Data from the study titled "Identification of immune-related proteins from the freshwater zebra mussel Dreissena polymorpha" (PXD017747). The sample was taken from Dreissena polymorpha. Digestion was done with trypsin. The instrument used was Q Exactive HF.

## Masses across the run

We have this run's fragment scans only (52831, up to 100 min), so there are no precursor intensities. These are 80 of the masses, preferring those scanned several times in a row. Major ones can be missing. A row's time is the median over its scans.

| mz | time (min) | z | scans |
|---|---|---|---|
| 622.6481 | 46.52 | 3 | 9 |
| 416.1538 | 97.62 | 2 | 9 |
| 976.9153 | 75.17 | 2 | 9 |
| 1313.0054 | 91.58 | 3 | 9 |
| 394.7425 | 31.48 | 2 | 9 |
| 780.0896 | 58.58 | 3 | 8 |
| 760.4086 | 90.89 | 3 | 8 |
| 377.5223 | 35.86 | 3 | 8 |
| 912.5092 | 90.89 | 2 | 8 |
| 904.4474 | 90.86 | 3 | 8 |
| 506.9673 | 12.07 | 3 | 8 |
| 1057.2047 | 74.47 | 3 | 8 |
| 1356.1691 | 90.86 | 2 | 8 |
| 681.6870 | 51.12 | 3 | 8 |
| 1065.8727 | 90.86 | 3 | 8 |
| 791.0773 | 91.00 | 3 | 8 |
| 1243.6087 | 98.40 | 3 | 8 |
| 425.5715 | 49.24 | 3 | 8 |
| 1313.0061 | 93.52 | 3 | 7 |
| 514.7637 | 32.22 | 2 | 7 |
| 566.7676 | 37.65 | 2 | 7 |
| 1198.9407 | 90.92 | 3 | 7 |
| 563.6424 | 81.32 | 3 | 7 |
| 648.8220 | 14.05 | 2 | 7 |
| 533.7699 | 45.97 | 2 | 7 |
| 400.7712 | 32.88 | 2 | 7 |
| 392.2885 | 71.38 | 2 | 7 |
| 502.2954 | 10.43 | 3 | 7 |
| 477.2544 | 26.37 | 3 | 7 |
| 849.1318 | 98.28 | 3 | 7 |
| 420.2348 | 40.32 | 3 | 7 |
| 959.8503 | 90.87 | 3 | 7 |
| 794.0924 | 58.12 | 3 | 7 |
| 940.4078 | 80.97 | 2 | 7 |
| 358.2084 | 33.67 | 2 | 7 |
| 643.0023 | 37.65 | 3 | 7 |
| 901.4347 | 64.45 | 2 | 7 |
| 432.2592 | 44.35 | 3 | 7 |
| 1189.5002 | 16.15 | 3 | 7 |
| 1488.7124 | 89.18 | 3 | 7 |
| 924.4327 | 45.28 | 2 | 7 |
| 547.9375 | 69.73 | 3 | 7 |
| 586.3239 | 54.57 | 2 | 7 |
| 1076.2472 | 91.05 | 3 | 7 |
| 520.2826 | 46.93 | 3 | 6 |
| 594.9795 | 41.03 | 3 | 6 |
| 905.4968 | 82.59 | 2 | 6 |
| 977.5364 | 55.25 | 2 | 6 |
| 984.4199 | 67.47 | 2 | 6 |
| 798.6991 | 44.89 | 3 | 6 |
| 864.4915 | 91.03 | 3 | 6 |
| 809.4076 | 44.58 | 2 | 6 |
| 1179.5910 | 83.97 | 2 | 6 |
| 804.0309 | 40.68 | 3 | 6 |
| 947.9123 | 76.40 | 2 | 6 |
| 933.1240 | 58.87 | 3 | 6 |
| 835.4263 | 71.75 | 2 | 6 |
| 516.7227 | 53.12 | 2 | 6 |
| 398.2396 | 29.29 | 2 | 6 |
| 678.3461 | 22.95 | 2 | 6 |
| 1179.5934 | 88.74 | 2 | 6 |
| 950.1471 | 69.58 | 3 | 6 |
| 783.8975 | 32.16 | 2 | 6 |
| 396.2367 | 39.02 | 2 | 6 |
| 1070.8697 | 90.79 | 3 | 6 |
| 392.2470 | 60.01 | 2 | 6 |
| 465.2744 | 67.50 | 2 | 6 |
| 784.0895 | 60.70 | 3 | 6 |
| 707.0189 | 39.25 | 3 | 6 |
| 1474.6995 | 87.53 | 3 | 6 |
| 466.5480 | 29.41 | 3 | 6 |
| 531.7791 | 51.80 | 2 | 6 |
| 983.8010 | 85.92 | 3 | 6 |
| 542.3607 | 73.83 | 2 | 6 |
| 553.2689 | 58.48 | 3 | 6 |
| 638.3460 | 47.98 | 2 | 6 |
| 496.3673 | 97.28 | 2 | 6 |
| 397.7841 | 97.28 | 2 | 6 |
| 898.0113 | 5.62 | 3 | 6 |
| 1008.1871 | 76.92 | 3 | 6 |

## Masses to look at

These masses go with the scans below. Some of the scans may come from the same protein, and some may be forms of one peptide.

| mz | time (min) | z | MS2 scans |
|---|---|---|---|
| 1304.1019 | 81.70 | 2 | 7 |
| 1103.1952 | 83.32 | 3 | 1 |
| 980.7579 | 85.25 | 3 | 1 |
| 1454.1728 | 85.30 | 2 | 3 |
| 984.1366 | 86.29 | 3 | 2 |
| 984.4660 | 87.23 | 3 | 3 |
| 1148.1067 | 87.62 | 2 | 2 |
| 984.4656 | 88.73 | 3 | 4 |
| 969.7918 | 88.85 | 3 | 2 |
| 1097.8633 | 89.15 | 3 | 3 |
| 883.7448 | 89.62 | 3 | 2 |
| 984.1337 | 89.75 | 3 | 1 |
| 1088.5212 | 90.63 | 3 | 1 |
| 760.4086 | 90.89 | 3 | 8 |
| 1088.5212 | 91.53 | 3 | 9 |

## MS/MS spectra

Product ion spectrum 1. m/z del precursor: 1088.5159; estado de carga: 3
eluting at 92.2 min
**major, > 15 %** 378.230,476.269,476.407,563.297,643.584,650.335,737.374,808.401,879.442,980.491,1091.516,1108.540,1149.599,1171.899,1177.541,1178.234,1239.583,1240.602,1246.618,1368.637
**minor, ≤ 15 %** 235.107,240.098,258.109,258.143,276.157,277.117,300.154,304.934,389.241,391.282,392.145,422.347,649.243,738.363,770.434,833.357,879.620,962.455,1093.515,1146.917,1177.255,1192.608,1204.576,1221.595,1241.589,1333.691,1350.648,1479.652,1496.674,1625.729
Rank 1: DIKEK[+43.0058]LC[+57.0215]YVALDFEQEMQTAASSSSLEK
Match confidence: 0.55
Lower-ranked matches: DIK[+43.0058]EKLC[+57.0215]YVALDFEQEMQTAASSSSLEK (confidence 0.35)
The site of the modification is ambiguous.
From: a variant or close relative of Actin (DPMN_090958, A0A9D4QYS5)
Annotation, taking the likeliest candidate:
| m/z | ion |
|---|---|
| 980.49 | y10 |
| 879.44 | y9 |
| 737.37 | y7 |
| 808.40 | y8 |
| 1239.58 | y12 |
| 1108.54 | y11 |
| 1091.52 | y11-NH3 |
| 1368.64 | y13 |
| 476.27 | y4 |
| 650.34 | y6 |
| 563.30 | y5 |
| 1246.62 | b10-NH3 |
| 1093.52 | b8 |
| 1625.73 | y15 |
| 258.11 | internal-EQ |
| 300.15 | internal-ALD |
| 1496.67 | y14 |
| 1192.61 | b9 |
| 1479.65 | y14-NH3 |
| 1221.60 | y12-H2O |
| 240.10 | internal-EQ-H2O |
| 770.43 | b6 |
| 389.24 | y3 |
| 258.14 | y2-H2O |
| 277.12 | internal-FE |
| 276.16 | y2 |
| 392.15 | internal-DFE |

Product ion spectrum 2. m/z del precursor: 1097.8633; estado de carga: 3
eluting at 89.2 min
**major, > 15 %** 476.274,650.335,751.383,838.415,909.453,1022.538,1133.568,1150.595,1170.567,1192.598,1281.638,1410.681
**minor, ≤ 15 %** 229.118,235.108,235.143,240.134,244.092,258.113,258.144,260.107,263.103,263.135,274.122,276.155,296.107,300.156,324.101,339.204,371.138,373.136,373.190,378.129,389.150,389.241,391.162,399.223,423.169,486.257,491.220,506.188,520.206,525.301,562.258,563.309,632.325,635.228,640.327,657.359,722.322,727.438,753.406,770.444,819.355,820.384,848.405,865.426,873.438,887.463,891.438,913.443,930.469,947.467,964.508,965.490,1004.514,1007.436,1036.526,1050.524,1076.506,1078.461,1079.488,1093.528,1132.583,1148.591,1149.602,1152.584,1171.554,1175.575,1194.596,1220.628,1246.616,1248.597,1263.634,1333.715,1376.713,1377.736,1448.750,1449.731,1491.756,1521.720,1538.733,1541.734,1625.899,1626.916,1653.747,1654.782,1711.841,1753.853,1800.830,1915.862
Rank 1: DIKEK[+43.0058]LC[+57.0215]YVALDFDQEMQIASTSSSLEK
Match confidence: 0.90
From: a variant or close relative of Actin (DPMN_090958, A0A9D4QYS5)
Annotation:
| m/z | ion |
|---|---|
| 909.45 | y9 |
| 838.42 | y8 |
| 1022.54 | y10 |
| 1150.60 | y11 |
| 1281.64 | y12 |
| 650.34 | y6 |
| 751.38 | y7 |
| 1133.57 | y11-NH3 |
| 1410.68 | y13 |
| 476.27 | y4 |
| 1192.60 | b9 |
| 1263.63 | b10 |
| 563.31 | y5 |
| 263.10 | internal-DF |
| 276.16 | y2 |
| 389.24 | y3 |
| 1175.58 | b9-NH3 |
| 244.09 | internal-DQ |
| 1246.62 | b10-NH3 |
| 300.16 | internal-ALD |
| 258.14 | y2-H2O |
| 373.14 | internal-DQE |
| 1093.53 | b8 |
| 235.11 | internal-DF-CO |
| 260.11 | internal-MQ |
| 1653.75 | y15 |
| 770.44 | b6 |
| 378.13 | internal-DFD |
| 1076.51 | b8-NH3 |
| 930.47 | b7 |
| 891.44 | y9-H2O |
| 1132.58 | y11-H2O |
| 753.41 | b6-NH3 |
| 423.17 | internal-C[+57.0215]YV |
| 1376.71 | b11 |
| 1491.76 | b12 |
| 229.12 | b2 |
| 640.33 | b5-NH3 |
| 391.16 | internal-FDQ |
| 1538.73 | y14 |
| 371.14 | internal-QEM-H2O |
| 1753.85 | b14 |
| 520.21 | internal-FDQE |
| 1915.86 | y17 |
| 1521.72 | y14-NH3 |
| 389.15 | internal-QEM |
| 506.19 | internal-DFDQ |
| 1004.51 | y10-H2O |
| 657.36 | b5 |
| 486.26 | b4 |
| 296.11 | internal-C[+57.0215]Y-CO |
| 913.44 | b7-NH3 |
| 1800.83 | y16 |
| 339.20 | b3-H2O |
| 632.33 | b10²⁺ |
| 399.22 | internal-VALD |
| 373.19 | internal-MQI |
| 274.12 | internal-LC[+57.0215] |
| 324.10 | internal-C[+57.0215]Y |

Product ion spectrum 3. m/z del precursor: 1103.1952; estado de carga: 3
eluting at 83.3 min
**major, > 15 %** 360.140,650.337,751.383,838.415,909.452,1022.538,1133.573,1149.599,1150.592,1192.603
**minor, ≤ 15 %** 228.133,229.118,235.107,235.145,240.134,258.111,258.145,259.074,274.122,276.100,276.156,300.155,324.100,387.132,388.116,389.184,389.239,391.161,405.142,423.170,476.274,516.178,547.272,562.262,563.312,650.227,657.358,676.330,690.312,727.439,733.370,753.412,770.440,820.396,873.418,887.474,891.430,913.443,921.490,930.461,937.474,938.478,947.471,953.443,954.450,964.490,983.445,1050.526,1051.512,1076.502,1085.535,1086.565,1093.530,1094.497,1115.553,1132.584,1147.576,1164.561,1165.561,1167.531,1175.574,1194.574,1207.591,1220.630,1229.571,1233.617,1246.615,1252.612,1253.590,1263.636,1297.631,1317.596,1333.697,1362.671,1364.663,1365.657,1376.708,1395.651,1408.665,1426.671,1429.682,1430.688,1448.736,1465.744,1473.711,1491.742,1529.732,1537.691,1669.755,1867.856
Rank 1: DIKEK[+43.0058]LC[+57.0215]YVALDFDQEM[+15.9949]QIASTSSSLEK
Match confidence: 0.45
Lower-ranked matches: DIK[+43.0058]EKLC[+57.0215]YVALDFDQEM[+15.9949]QIASTSSSLEK (confidence 0.45)
The site of the modification is ambiguous.
From: a variant or close relative of Actin (DPMN_090958, A0A9D4QYS5)
Annotation, taking the likeliest candidate:
| m/z | ion |
|---|---|
| 909.45 | y9 |
| 838.42 | y8 |
| 1022.54 | y10 |
| 650.34 | y6 |
| 1150.59 | y11 |
| 751.38 | y7 |
| 1133.57 | y11-NH3 |
| 1192.60 | b9 |
| 1297.63 | y12 |
| 476.27 | y4 |
| 1263.64 | b10 |
| 258.15 | y2-H2O |
| 276.16 | y2 |
| 300.16 | internal-ALD |
| 1362.67 | y13-CH4SO |
| 389.24 | y3 |
| 770.44 | b6 |
| 1426.67 | y13 |
| 891.43 | y9-H2O |
| 229.12 | b2 |
| 820.40 | y8-H2O |
| 1093.53 | b8 |
| 753.41 | b6-NH3 |
| 930.46 | b7 |
| 405.14 | internal-QEM[+15.9949] |
| 1491.74 | b12 |
| 1376.71 | b11 |
| 423.17 | internal-C[+57.0215]YV |
| 1076.50 | b8-NH3 |
| 276.10 | internal-M[+15.9949]Q |
| 1246.62 | b10-NH3 |
| 1175.57 | b9-NH3 |
| 389.18 | internal-M[+15.9949]QI |
| 387.13 | internal-QEM[+15.9949]-H2O |
| 1669.76 | y15 |
| 1537.69 | y14-NH3 |
| 913.44 | b7-NH3 |
| 1408.67 | y13-H2O |
| 1132.58 | y11-H2O |
| 1317.60 | y23-NH3²⁺ |
| 391.16 | internal-FDQ |
| 1867.86 | y17-CH4SO |
| 547.27 | b8²⁺ |
| 324.10 | internal-C[+57.0215]Y |
| 274.12 | internal-LC[+57.0215] |
| 733.37 | y7-H2O |
| 657.36 | b5 |

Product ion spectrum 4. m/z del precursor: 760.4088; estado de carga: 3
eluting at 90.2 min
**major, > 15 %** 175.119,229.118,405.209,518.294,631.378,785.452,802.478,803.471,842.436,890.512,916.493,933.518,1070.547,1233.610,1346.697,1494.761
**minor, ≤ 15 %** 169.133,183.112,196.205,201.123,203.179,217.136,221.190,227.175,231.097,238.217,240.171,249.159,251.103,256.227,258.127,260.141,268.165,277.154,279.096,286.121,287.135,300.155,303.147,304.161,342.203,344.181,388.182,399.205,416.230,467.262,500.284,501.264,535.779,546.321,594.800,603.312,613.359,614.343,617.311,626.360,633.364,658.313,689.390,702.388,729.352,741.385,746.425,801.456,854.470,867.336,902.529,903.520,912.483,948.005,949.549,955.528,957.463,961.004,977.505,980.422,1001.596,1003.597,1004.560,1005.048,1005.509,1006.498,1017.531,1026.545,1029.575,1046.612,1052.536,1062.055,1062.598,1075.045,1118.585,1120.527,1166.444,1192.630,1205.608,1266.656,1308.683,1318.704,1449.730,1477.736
Rank 1: LDLAGRDLTDYLMK[+43.0058]ILTER
Match confidence: 0.90
From: a variant or close relative of Actin (DPMN_090958, A0A9D4QYS5)
Annotation:
| m/z | ion |
|---|---|
| 1070.55 | b10 |
| 631.38 | y5 |
| 518.29 | y4 |
| 1233.61 | b11 |
| 405.21 | y3 |
| 916.49 | y7-NH3 |
| 802.48 | y6 |
| 785.45 | y6-NH3 |
| 933.52 | y7 |
| 175.12 | y1 |
| 1346.70 | b12 |
| 229.12 | b2 |
| 1318.70 | a12 |
| 304.16 | y2 |
| 201.12 | a2 |
| 1029.58 | y8-NH3 |
| 1477.74 | b13 |
| 231.10 | internal-TE |
| 303.15 | internal-MK[+43.0058] |
| 535.78 | b10²⁺ |
| 1046.61 | y8 |
| 741.39 | b7 |
| 342.20 | b3 |
| 617.31 | b11²⁺ |
| 1052.54 | b10-H2O |
| 854.47 | b8 |
| 388.18 | y3-NH3 |
| 1017.53 | y17-NH3²⁺ |
| 955.53 | b9 |
| 416.23 | internal-LMK[+43.0058] |
| 251.10 | internal-DY-CO |
| 500.28 | y4-H2O |
| 300.16 | internal-DLA |
| 501.26 | y4-NH3 |
| 961.00 | y16-NH3²⁺ |
| 249.16 | internal-YL-CO |
| 344.18 | internal-LTE |
| 287.14 | y2-NH3 |
| 1205.61 | a11 |
| 1075.05 | y18-NH3²⁺ |
| 277.15 | internal-YL |
| 1192.63 | y9-NH3 |
| 626.36 | b6 |
| 279.10 | internal-DY |
| 227.18 | internal-IL |
| 467.26 | y7²⁺ |

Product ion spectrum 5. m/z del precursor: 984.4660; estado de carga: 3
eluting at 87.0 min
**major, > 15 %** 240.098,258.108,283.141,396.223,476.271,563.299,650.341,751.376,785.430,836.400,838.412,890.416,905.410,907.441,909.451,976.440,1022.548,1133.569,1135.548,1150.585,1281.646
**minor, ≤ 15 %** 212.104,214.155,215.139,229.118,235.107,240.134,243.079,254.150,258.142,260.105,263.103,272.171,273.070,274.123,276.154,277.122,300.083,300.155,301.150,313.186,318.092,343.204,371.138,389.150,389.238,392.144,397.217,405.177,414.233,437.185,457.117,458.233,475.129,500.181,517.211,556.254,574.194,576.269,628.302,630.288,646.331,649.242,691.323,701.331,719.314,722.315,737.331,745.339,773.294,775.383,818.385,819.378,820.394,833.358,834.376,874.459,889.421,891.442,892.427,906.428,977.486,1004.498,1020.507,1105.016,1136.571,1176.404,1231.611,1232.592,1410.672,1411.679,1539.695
Compared with scan 2, the neutral mass is about 340.19 Da lighter. Shared peaks include that scan's y4, y5, y6, y7, y8, y9, y10 and y11.
Rank 1: EK[+43.0058]LC[+57.0215]YVALDFDQEM[+15.9949]QIASTSSSLEK
Match confidence: 0.85
From: a variant or close relative of Actin (DPMN_090958, A0A9D4QYS5)
Annotation:
| m/z | ion |
|---|---|
| 909.45 | y9 |
| 838.41 | y8 |
| 1022.55 | y10 |
| 751.38 | y7 |
| 650.34 | y6 |
| 283.14 | b2-H2O |
| 258.11 | internal-QE |
| 1150.59 | y11 |
| 563.30 | y5 |
| 890.42 | b7-NH3 |
| 476.27 | y4 |
| 396.22 | b3-H2O |
| 1133.57 | y11-NH3 |
| 240.10 | internal-QE-H2O |
| 1135.55 | b9 |
| 907.44 | b7 |
| 836.40 | b6 |
| 414.23 | b3 |
| 235.11 | internal-DF-CO |
| 891.44 | y9-H2O |
| 892.43 | y9-NH3 |
| 556.25 | b4-H2O |
| 276.15 | y2 |
| 1411.68 | y24²⁺ |
| 258.14 | y2-H2O |
| 889.42 | b7-H2O |
| 719.31 | b5-H2O |
| 300.16 | internal-ALD |
| 819.38 | b6-NH3 |
| 737.33 | b5 |
| 301.15 | b2 |
| 389.24 | y3 |
| 820.39 | y8-H2O |
| 1020.51 | b8 |
| 437.19 | internal-LC[+57.0215]Y |
| 263.10 | internal-DF |
| 818.39 | b6-H2O |
| 229.12 | internal-LD |
| 274.12 | internal-LC[+57.0215] |
| 313.19 | internal-QIA |

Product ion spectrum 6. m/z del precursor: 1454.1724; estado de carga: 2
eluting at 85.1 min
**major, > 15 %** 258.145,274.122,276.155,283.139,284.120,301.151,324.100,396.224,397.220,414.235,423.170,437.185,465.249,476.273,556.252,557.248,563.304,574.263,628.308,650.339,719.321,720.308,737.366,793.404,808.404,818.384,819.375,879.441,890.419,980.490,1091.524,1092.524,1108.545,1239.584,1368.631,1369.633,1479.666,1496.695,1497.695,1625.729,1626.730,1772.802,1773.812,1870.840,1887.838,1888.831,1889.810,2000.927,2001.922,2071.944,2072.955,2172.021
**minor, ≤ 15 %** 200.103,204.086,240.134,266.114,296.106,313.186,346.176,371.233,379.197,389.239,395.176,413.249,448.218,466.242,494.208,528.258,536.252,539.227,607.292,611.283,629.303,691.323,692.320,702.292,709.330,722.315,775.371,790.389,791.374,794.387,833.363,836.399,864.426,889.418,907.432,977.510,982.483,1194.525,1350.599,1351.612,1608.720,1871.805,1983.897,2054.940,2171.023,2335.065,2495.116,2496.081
Rank 1: EK[+43.0058]LC[+57.0215]YVALDFEQEMQTAASSSSLEK
Match confidence: 0.90
From: a variant or close relative of Actin (DPMN_090958, A0A9D4QYS5)
Annotation:
| m/z | ion |
|---|---|
| 2072.96 | y19 iso1 |
| 737.37 | y7 |
| 1888.83 | y17 iso1 |
| 808.40 | y8 |
| 1773.81 | y16 iso1 |
| 879.44 | y9 |
| 396.22 | b3-H2O |
| 980.49 | y10 |
| 283.14 | b2-H2O |
| 2001.92 | y18 iso1 |
| 2071.94 | y19 |
| 1887.84 | y17 |
| 650.34 | y6 |
| 1239.58 | y12 |
| 1626.73 | y15 iso1 |
| 414.24 | b3 |
| 1772.80 | y16 |
| 563.30 | y5 |
| 1108.55 | y11 |
| 1369.63 | y13 iso1 |
| 1368.63 | y13 |
| 301.15 | b2 |
| 423.17 | internal-C[+57.0215]YV |
| 1497.70 | y14 iso1 |
| 556.25 | b4-H2O |
| 437.19 | internal-LC[+57.0215]Y |
| 1625.73 | y15 |
| 1496.70 | y14 |
| 2000.93 | y18 |
| 819.38 | b6-NH3 |
| 324.10 | internal-C[+57.0215]Y |
| 1479.67 | y14-NH3 |
| 818.38 | b6-H2O |
| 274.12 | internal-LC[+57.0215] |
| 476.27 | y4 |
| 1092.52 | y11-NH3 iso1 |
| 890.42 | b7-NH3 |
| 1091.52 | y11-NH3 |
| 284.12 | b2-NH3 |
| 258.15 | y2-H2O |
| 720.31 | b5-NH3 |
| 719.32 | b5-H2O |
| 276.16 | y2 |
| 574.26 | b4 |
| 536.25 | internal-LC[+57.0215]YV |
| 389.24 | y3 |
| 1608.72 | y15-NH3 |
| 296.11 | internal-C[+57.0215]Y-CO |
| 889.42 | b7-H2O |
| 836.40 | b6 |
| 494.21 | internal-C[+57.0215]YVA |
| 2054.94 | y19-NH3 |
| 791.37 | y8-NH3 |
| 907.43 | b7 |
| 2171.02 | y20 |
| 1351.61 | y13-NH3 |
| 790.39 | y8-H2O |
| 1983.90 | y18-NH3 |
| 371.23 | y3-H2O |

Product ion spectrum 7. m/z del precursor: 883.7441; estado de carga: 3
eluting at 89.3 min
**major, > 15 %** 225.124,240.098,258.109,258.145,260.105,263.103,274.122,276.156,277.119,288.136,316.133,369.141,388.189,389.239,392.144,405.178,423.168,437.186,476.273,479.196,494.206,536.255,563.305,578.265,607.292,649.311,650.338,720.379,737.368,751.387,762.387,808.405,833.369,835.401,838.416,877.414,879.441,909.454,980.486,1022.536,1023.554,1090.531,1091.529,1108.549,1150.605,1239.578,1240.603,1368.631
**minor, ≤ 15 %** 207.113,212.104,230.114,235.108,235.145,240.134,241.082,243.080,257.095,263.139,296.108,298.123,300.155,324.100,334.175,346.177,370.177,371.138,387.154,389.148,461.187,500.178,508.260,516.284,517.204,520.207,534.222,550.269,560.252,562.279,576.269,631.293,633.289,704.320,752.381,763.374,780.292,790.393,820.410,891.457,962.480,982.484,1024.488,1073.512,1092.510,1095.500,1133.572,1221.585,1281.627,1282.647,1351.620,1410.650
Rank 1: unknown

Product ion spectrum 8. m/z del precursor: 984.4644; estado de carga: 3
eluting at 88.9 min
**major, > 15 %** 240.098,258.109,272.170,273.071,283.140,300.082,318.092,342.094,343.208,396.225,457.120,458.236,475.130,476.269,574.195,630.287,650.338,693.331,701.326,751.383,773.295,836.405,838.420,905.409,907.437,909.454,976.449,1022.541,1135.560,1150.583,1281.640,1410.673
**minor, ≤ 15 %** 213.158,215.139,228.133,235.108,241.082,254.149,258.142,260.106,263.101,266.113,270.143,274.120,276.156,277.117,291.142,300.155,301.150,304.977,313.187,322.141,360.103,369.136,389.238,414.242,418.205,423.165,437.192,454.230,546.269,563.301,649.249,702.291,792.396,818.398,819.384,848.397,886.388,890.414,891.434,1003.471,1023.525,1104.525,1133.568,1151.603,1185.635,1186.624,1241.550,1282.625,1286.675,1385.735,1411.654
The same precursor as scan 5, but 2 min later. Shared peaks include that scan's y5, y6, y7, y8, y9, y10, y11 and y24²⁺.
Rank 1: EK[+43.0058]LC[+57.0215]YVALDFDQEM[+15.9949]QIASTSSSLEK
Match confidence: 0.85
From: a variant or close relative of Actin (DPMN_090958, A0A9D4QYS5)
Annotation:
| m/z | ion |
|---|---|
| 909.45 | y9 |
| 838.42 | y8 |
| 1022.54 | y10 |
| 1150.58 | y11 |
| 650.34 | y6 |
| 751.38 | y7 |
| 476.27 | y4 |
| 283.14 | b2-H2O |
| 907.44 | b7 |
| 396.23 | b3-H2O |
| 836.41 | b6 |
| 1135.56 | b9 |
| 1282.63 | b10 |
| 301.15 | b2 |
| 389.24 | y3 |
| 258.14 | y2-H2O |
| 563.30 | y5 |
| 819.38 | b6-NH3 |
| 546.27 | y5-NH3 |
| 1133.57 | y11-NH3 |
| 276.16 | y2 |
| 300.16 | internal-ALD |
| 313.19 | internal-QIA |
| 1411.65 | y24²⁺ |
| 890.41 | b7-NH3 |
| 891.43 | y9-H2O |
| 818.40 | b6-H2O |
| 454.23 | b7²⁺ |
| 414.24 | b3 |

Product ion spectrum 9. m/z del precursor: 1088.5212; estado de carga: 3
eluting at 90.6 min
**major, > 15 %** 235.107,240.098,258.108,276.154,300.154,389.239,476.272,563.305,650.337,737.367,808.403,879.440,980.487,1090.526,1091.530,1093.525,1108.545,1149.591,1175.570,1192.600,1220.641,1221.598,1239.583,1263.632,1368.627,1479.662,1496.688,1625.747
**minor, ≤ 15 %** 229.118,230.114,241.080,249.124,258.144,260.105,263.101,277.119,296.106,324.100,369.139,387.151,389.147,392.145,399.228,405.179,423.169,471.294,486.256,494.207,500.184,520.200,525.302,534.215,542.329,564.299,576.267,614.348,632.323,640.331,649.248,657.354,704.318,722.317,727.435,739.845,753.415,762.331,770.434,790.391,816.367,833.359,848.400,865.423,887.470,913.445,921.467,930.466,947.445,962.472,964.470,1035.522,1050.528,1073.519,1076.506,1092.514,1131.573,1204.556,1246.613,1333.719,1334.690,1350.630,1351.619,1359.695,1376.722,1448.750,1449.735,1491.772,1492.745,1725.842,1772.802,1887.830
Compared with scan 6, the neutral mass is about 356.21 Da heavier. The peaks in common include that scan's y10, y11, y12, y13, y14, y15, y16 and y17. Shifted by that mass: scan 6's b2 to 657.35 (b5 here), b3 to 770.43 (b6 here), b4 to 930.47 (b7 here), b6 to 1192.60 (b9 here), b7 to 1263.63 (b10 here).
Rank 1: DIKEK[+43.0058]LC[+57.0215]YVALDFEQEMQTAASSSSLEK
Match confidence: 0.85
Lower-ranked matches: DIK[+43.0058]EKLC[+57.0215]YVALDFEQEMQTAASSSSLEK (confidence 0.05)
The site of the modification is ambiguous.
From: a variant or close relative of Actin (DPMN_090958, A0A9D4QYS5)
Annotation, taking the likeliest candidate:
| m/z | ion |
|---|---|
| 980.49 | y10 |
| 808.40 | y8 |
| 737.37 | y7 |
| 879.44 | y9 |
| 1239.58 | y12 |
| 1108.55 | y11 |
| 1368.63 | y13 |
| 650.34 | y6 |
| 1091.53 | y11-NH3 |
| 563.31 | y5 |
| 476.27 | y4 |
| 258.11 | internal-EQ |
| 1496.69 | y14 |
| 240.10 | internal-EQ-H2O |
| 300.15 | internal-ALD |
| 1093.53 | b8 |
| 1192.60 | b9 |
| 1263.63 | b10 |
| 276.15 | y2 |
| 1175.57 | b9-NH3 |
| 235.11 | internal-DF-CO |
| 389.24 | y3 |
| 1479.66 | y14-NH3 |
| 1625.75 | y15 |
| 1090.53 | y11-H2O |
| 258.14 | y2-H2O |
| 1351.62 | y13-NH3 |
| 277.12 | internal-FE |
| 423.17 | internal-C[+57.0215]YV |
| 1887.83 | y17 |
| 1376.72 | b11 |
| 369.14 | internal-EQE-H2O |
| 1076.51 | b8-NH3 |
| 770.43 | b6 |
| 657.35 | b5 |
| 263.10 | internal-DF |
| 392.15 | internal-DFE |
| 962.47 | y10-H2O |
| 1350.63 | y13-H2O |
| 753.42 | b6-NH3 |
| 1772.80 | y16 |
| 913.45 | b7-NH3 |
| 632.32 | b10²⁺ |
| 930.47 | b7 |
| 229.12 | b2 |
| 1246.61 | b10-NH3 |
| 389.15 | internal-QEM |
| 387.15 | internal-EQE |
| 324.10 | internal-C[+57.0215]Y |
| 542.33 | internal-IKEK[+43.0058] |
| 260.11 | internal-MQ |
| 296.11 | internal-C[+57.0215]Y-CO |
| 249.12 | internal-FE-CO |
| 1359.70 | b11-NH3 |
| 405.18 | internal-FEQ |
| 486.26 | b4 |
| 494.21 | internal-C[+57.0215]YVA |
| 520.20 | internal-DFEQ |
| 739.85 | y14-H2O²⁺ |
| 230.11 | internal-QT |
| 790.39 | y8-H2O |
| 534.22 | internal-FEQE |
| 640.33 | b5-NH3 |

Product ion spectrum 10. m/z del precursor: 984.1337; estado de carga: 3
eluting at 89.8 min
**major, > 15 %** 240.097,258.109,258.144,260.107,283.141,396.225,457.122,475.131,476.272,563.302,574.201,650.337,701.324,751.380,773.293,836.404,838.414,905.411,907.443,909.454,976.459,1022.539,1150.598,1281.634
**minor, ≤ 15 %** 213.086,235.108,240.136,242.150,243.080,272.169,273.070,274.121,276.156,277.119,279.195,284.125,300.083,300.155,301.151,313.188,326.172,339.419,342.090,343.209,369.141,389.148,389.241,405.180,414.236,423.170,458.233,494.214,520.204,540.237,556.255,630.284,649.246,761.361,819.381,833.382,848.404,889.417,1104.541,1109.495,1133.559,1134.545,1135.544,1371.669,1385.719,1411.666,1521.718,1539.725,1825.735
Against scan 8, this peptide measures about 0.99 Da lighter. Shared peaks include that scan's y4, y5, y6, y7, y8, y9, y10 and y11. Shifted by that mass: that scan's b2 to 300.16, b9 to 1134.55, b10 to 1281.63.
Rank 1: EK[+42.0106]LC[+57.0215]YVALDFDQEM[+15.9949]QIASTSSSLEK
Match confidence: 0.70
Lower-ranked matches: [+42.0106]-EKLC[+57.0215]YVALDFDQEM[+15.9949]QIASTSSSLEK (confidence 0.10)
The site of the modification is ambiguous.
From: a variant or close relative of Actin (DPMN_090958, A0A9D4QYS5), if the peptide is right
Annotation, taking the likeliest candidate:
| m/z | ion |
|---|---|
| 909.45 | y9 |
| 838.41 | y8 |
| 1022.54 | y10 |
| 1281.63 | b10 |
| 1150.60 | y11 |
| 650.34 | y6 |
| 563.30 | y5 |
| 751.38 | y7 |
| 476.27 | y4 |
| 258.14 | y2-H2O |
| 1135.54 | b9 iso1 |
| 1133.56 | y11-NH3 |
| 300.16 | b2 |
| 423.17 | internal-C[+57.0215]YV |
| 389.24 | y3 |
| 313.19 | internal-QIA |
| 889.42 | b7-NH3 |
| 276.16 | y2 |
| 1134.55 | b9 |
| 520.20 | internal-FDQE |

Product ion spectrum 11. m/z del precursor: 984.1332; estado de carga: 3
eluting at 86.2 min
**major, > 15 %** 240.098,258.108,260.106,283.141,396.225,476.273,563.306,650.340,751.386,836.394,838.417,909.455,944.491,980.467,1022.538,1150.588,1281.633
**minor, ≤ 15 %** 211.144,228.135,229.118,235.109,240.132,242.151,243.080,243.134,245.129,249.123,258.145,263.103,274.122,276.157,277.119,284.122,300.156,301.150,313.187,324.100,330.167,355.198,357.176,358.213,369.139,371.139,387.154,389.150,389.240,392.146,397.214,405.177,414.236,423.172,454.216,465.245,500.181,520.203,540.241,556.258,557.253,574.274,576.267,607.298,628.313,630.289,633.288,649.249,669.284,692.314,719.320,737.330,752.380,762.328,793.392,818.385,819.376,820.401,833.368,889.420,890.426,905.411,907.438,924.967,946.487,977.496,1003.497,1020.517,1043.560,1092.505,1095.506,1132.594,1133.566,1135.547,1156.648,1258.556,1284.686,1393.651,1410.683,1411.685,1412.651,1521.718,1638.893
Rank 1: no confident match

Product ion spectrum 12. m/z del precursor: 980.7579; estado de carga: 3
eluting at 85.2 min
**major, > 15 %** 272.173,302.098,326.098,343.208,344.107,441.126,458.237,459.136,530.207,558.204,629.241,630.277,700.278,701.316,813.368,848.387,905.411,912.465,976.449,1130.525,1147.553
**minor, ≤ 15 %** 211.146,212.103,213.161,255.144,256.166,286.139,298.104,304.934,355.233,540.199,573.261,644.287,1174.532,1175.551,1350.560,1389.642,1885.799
Rank 1: DDSDFPPIVLDNGSGM[+15.9949]C[+57.0215]KAGFAGDDAPR
Match confidence: 0.85
From: a variant or close relative of Actin (DPMN_090958, A0A9D4QYS5)
Annotation:
| m/z | ion |
|---|---|
| 905.41 | y9 |
| 976.45 | y10 |
| 302.10 | internal-DDA |
| 701.32 | y7 |
| 343.21 | y3 |
| 630.28 | y6 |
| 458.24 | y4 |
| 272.17 | y2 |
| 848.39 | y8 |
| 573.26 | y5 |
| 255.14 | y2-NH3 |

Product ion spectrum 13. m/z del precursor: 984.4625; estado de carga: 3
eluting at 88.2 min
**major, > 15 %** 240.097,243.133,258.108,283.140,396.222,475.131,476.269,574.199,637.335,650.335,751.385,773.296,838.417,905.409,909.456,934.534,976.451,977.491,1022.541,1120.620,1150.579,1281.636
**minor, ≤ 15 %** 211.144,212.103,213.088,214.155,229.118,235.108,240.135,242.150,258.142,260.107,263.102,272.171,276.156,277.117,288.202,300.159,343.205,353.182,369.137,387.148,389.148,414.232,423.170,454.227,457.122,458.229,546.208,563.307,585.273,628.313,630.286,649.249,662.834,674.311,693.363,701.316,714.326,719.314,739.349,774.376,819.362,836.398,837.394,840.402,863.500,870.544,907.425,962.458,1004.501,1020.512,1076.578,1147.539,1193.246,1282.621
Same precursor as scan 8. Recurring here: scan 8's y4, y5, y6, y7, y8, y9, y10 and y11.
Rank 1: EK[+43.0058]LC[+57.0215]YVALDFDQEM[+15.9949]QIASTSSSLEK
Match confidence: 0.90
From: a variant or close relative of Actin (DPMN_090958, A0A9D4QYS5)
Annotation:
| m/z | ion |
|---|---|
| 909.46 | y9 |
| 838.42 | y8 |
| 1022.54 | y10 |
| 650.34 | y6 |
| 283.14 | b2-H2O |
| 1150.58 | y11 |
| 751.39 | y7 |
| 476.27 | y4 |
| 396.22 | b3-H2O |
| 1282.62 | b10 |
| 276.16 | y2 |
| 819.36 | b6-NH3 |
| 563.31 | y5 |
| 907.43 | b7 |
| 423.17 | internal-C[+57.0215]YV |
| 719.31 | b5-H2O |
| 1020.51 | b8 |
| 414.23 | b3 |
| 836.40 | b6 |
| 258.14 | y2-H2O |
| 454.23 | b7²⁺ |

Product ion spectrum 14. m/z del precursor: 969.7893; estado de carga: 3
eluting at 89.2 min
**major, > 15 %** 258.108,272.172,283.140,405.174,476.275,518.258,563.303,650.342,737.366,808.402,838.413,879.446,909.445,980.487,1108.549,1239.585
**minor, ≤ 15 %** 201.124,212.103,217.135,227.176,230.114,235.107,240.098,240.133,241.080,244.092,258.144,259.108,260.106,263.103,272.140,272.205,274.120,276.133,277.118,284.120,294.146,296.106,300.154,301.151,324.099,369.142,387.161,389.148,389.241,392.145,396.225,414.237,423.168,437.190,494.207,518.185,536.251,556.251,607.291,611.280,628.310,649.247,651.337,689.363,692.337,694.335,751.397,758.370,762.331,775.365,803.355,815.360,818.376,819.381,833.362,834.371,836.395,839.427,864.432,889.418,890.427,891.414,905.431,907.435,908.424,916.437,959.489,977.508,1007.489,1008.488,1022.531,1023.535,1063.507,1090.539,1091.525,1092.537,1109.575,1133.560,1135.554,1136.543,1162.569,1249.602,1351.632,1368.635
The same neutral mass as scan 6, at another charge, but 4 min later. Shared peaks include scan 6's y6, y7, y8, y9, y10, y11, y12 and y13.
Rank 1: EK[+43.0058]LC[+57.0215]YVALDFEQEMQTAASSSSLEK
Match confidence: 0.90
From: a variant or close relative of Actin (DPMN_090958, A0A9D4QYS5)
Annotation:
| m/z | ion |
|---|---|
| 980.49 | y10 |
| 808.40 | y8 |
| 879.45 | y9 |
| 737.37 | y7 |
| 405.17 | internal-FEQ |
| 1239.59 | y12 |
| 650.34 | y6 |
| 283.14 | b2-H2O |
| 1108.55 | y11 |
| 476.28 | y4 |
| 563.30 | y5 |
| 258.14 | y2-H2O |
| 1092.54 | y11-NH3 iso1 |
| 1368.64 | y13 |
| 300.15 | internal-ALD |
| 1091.53 | y11-NH3 |
| 907.44 | b7 |
| 301.15 | b2 |
| 389.24 | y3 |
| 836.40 | b6 |
| 396.23 | b3-H2O |
| 819.38 | b6-NH3 |
| 230.11 | internal-AAS |
| 536.25 | internal-LC[+57.0215]YV |
| 423.17 | internal-C[+57.0215]YV |
| 494.21 | internal-C[+57.0215]YVA |
| 212.10 | internal-AAS-H2O |
| 556.25 | b4-H2O |
| 1090.54 | y11-H2O |
| 414.24 | b3 |
| 889.42 | b7-H2O |
| 389.15 | internal-QEM |
| 284.12 | b2-NH3 |
| 891.41 | b14-H2O²⁺ |
| 1135.55 | b9 |
| 437.19 | internal-LC[+57.0215]Y |
| 1351.63 | y13-NH3 |
| 818.38 | b6-H2O |
| 392.15 | internal-DFE |

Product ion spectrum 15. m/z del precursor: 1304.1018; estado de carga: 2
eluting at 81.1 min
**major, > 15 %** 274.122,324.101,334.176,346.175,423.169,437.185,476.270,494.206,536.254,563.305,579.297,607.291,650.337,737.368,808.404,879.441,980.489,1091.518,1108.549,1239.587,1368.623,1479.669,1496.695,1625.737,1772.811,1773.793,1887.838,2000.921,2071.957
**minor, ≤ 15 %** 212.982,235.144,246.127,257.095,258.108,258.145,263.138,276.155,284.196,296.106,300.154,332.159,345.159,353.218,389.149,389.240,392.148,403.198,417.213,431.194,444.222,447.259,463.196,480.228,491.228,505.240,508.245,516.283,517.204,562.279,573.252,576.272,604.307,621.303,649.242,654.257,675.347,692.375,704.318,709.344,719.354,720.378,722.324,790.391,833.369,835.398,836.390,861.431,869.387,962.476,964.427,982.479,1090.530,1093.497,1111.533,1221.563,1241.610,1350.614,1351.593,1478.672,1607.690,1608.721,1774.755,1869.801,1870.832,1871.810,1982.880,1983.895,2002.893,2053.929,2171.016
Against scan 6, the neutral mass is about 300.14 Da lighter. The peaks in common include scan 6's y11, y14, y15, y16, y17, y18, y19 and y20. Shifted by that mass: that scan's b4 to 274.12 (b2 here), b6 to 536.25 (b4 here), b7 to 607.29 (b5 here).
Rank 1: LC[+57.0215]YVALDFEQEMQTAASSSSLEK
Match confidence: 0.99
From: a variant or close relative of Actin (DPMN_090958, A0A9D4QYS5)
Annotation:
| m/z | ion |
|---|---|
| 274.12 | b2 |
| 437.19 | b3 |
| 737.37 | y7 |
| 808.40 | y8 |
| 1887.84 | y17 |
| 980.49 | y10 |
| 879.44 | y9 |
| 1239.59 | b10 |
| 1368.62 | b11 |
| 1772.81 | y16 |
| 650.34 | y6 |
| 494.21 | internal-C[+57.0215]YVA |
| 423.17 | internal-C[+57.0215]YV |
| 607.29 | b5 |
| 2071.96 | y19 |
| 1625.74 | y15 |
| 1108.55 | y11 |
| 1496.70 | y14 |
| 563.31 | y5 |
| 2000.92 | y18 |
| 1479.67 | y14-NH3 |
| 324.10 | internal-C[+57.0215]Y |
| 536.25 | b4 |
| 579.30 | a5 |
| 476.27 | y4 |
| 1091.52 | y11-NH3 |
| 334.18 | internal-YVA |
| 276.16 | y2 |
| 263.14 | internal-YV |
| 1870.83 | b16 |
| 835.40 | b7 |
| 246.13 | a2 |
| 720.38 | b6 |
| 258.15 | y2-H2O |
| 235.14 | internal-YV-CO |
| 389.24 | y3 |
| 296.11 | internal-C[+57.0215]Y-CO |
| 1351.59 | b11-NH3 |
| 1350.61 | b11-H2O |
| 447.26 | internal-YVAL |
| 1608.72 | y15-NH3 |
| 2171.02 | y20 |
| 982.48 | b8 |
| 1869.80 | y17-H2O |
| 1478.67 | y14-H2O |
| 300.15 | internal-ALD |
| 1090.53 | y11-H2O |
| 284.20 | internal-VAL |
| 1983.90 | y18-NH3 |
| 392.15 | internal-DFE |
| 2053.93 | y19-H2O |
| 719.35 | y7-H2O |
| 861.43 | y9-H2O |
| 1221.56 | b10-H2O |
| 389.15 | internal-QEM |
| 790.39 | y8-H2O |
| 962.48 | y10-H2O |
| 258.11 | internal-EQ |
| 1093.50 | b9-H2O |
| 1982.88 | y18-H2O |
| 517.20 | internal-QEMQ |

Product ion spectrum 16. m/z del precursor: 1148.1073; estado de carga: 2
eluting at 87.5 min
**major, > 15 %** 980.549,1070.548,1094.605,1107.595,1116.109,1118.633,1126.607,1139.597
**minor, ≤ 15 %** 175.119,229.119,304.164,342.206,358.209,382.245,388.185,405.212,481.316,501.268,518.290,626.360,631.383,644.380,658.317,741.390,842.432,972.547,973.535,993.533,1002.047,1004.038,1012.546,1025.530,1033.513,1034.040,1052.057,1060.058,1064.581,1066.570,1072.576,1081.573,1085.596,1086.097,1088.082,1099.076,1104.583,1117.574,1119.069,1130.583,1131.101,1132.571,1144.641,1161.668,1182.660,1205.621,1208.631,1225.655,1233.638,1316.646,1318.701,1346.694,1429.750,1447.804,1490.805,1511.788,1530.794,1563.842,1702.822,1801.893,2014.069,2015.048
Against scan 4, the neutral mass is about 16.00 Da heavier. The peaks in common include scan 4's b7, b10, b12, y1, y2, y3, y4 and y5.
Rank 1: LDLAGRDLTDYLM[+15.9949]K[+43.0058]ILTER
Match confidence: 0.90
From: a variant or close relative of Actin (DPMN_090958, A0A9D4QYS5)
Annotation:
| m/z | ion |
|---|---|
| 1116.11 | precursor-CH4SO²⁺ |
| 1070.55 | b10 |
| 1139.60 | precursor-NH3²⁺ |
| 175.12 | y1 |
| 1002.05 | y17-CH4SO²⁺ |
| 1161.67 | y9-CH4SO |
| 741.39 | b7 |
| 1034.04 | y17²⁺ |
| 1225.66 | y9 |
| 1025.53 | y17-NH3²⁺ |
| 518.29 | y4 |
| 626.36 | b6 |
| 1318.70 | a12 |
| 388.19 | y3-NH3 |
| 631.38 | y5 |
| 405.21 | y3 |
| 1052.06 | b18-H2O²⁺ |
| 342.21 | b3 |
| 1346.69 | b12 |
| 304.16 | y2 |
| 1208.63 | y9-NH3 |
| 501.27 | y4-NH3 |
| 229.12 | b2 |

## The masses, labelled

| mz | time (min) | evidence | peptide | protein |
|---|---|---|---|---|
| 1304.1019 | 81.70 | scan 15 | LC[+57.0215]YVALDFEQEMQTAASSSSLEK | a variant or close relative of Actin (A0A9D4QYS5) |
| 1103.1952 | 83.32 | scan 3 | DIKEK[+43.0058]LC[+57.0215]YVALDFDQEM[+15.9949]QIASTSSSLEK (site uncertain) | a variant or close relative of Actin (A0A9D4QYS5) |
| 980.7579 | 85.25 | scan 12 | DDSDFPPIVLDNGSGM[+15.9949]C[+57.0215]KAGFAGDDAPR | a variant or close relative of Actin (A0A9D4QYS5) |
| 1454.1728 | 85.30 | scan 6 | EK[+43.0058]LC[+57.0215]YVALDFEQEMQTAASSSSLEK | a variant or close relative of Actin (A0A9D4QYS5) |
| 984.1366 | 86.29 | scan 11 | unknown | - |
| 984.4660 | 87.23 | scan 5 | EK[+43.0058]LC[+57.0215]YVALDFDQEM[+15.9949]QIASTSSSLEK | a variant or close relative of Actin (A0A9D4QYS5) |
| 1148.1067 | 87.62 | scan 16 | LDLAGRDLTDYLM[+15.9949]K[+43.0058]ILTER | a variant or close relative of Actin (A0A9D4QYS5) |
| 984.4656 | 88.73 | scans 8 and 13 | EK[+43.0058]LC[+57.0215]YVALDFDQEM[+15.9949]QIASTSSSLEK | a variant or close relative of Actin (A0A9D4QYS5) |
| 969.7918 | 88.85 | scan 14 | EK[+43.0058]LC[+57.0215]YVALDFEQEMQTAASSSSLEK | a variant or close relative of Actin (A0A9D4QYS5) |
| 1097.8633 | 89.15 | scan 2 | DIKEK[+43.0058]LC[+57.0215]YVALDFDQEMQIASTSSSLEK | a variant or close relative of Actin (A0A9D4QYS5) |
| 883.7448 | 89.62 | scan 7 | unknown | - |
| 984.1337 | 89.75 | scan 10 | EK[+42.0106]LC[+57.0215]YVALDFDQEM[+15.9949]QIASTSSSLEK (uncertain) | a variant or close relative of Actin (A0A9D4QYS5), if the peptide is right |
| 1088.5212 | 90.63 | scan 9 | DIKEK[+43.0058]LC[+57.0215]YVALDFEQEMQTAASSSSLEK (site uncertain) | a variant or close relative of Actin (A0A9D4QYS5) |
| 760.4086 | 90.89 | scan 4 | LDLAGRDLTDYLMK[+43.0058]ILTER | a variant or close relative of Actin (A0A9D4QYS5) |
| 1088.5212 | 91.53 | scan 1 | DIKEK[+43.0058]LC[+57.0215]YVALDFEQEMQTAASSSSLEK (site uncertain) | a variant or close relative of Actin (A0A9D4QYS5) |

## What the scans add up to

- Scans 1, 2, 3, 4, 5, 6, 8, 9, 12, 13, 14, 15 and 16: 7 peptides of Actin (DPMN_090958, A0A9D4QYS5) or of its close relatives. Scan 10 may belong here too.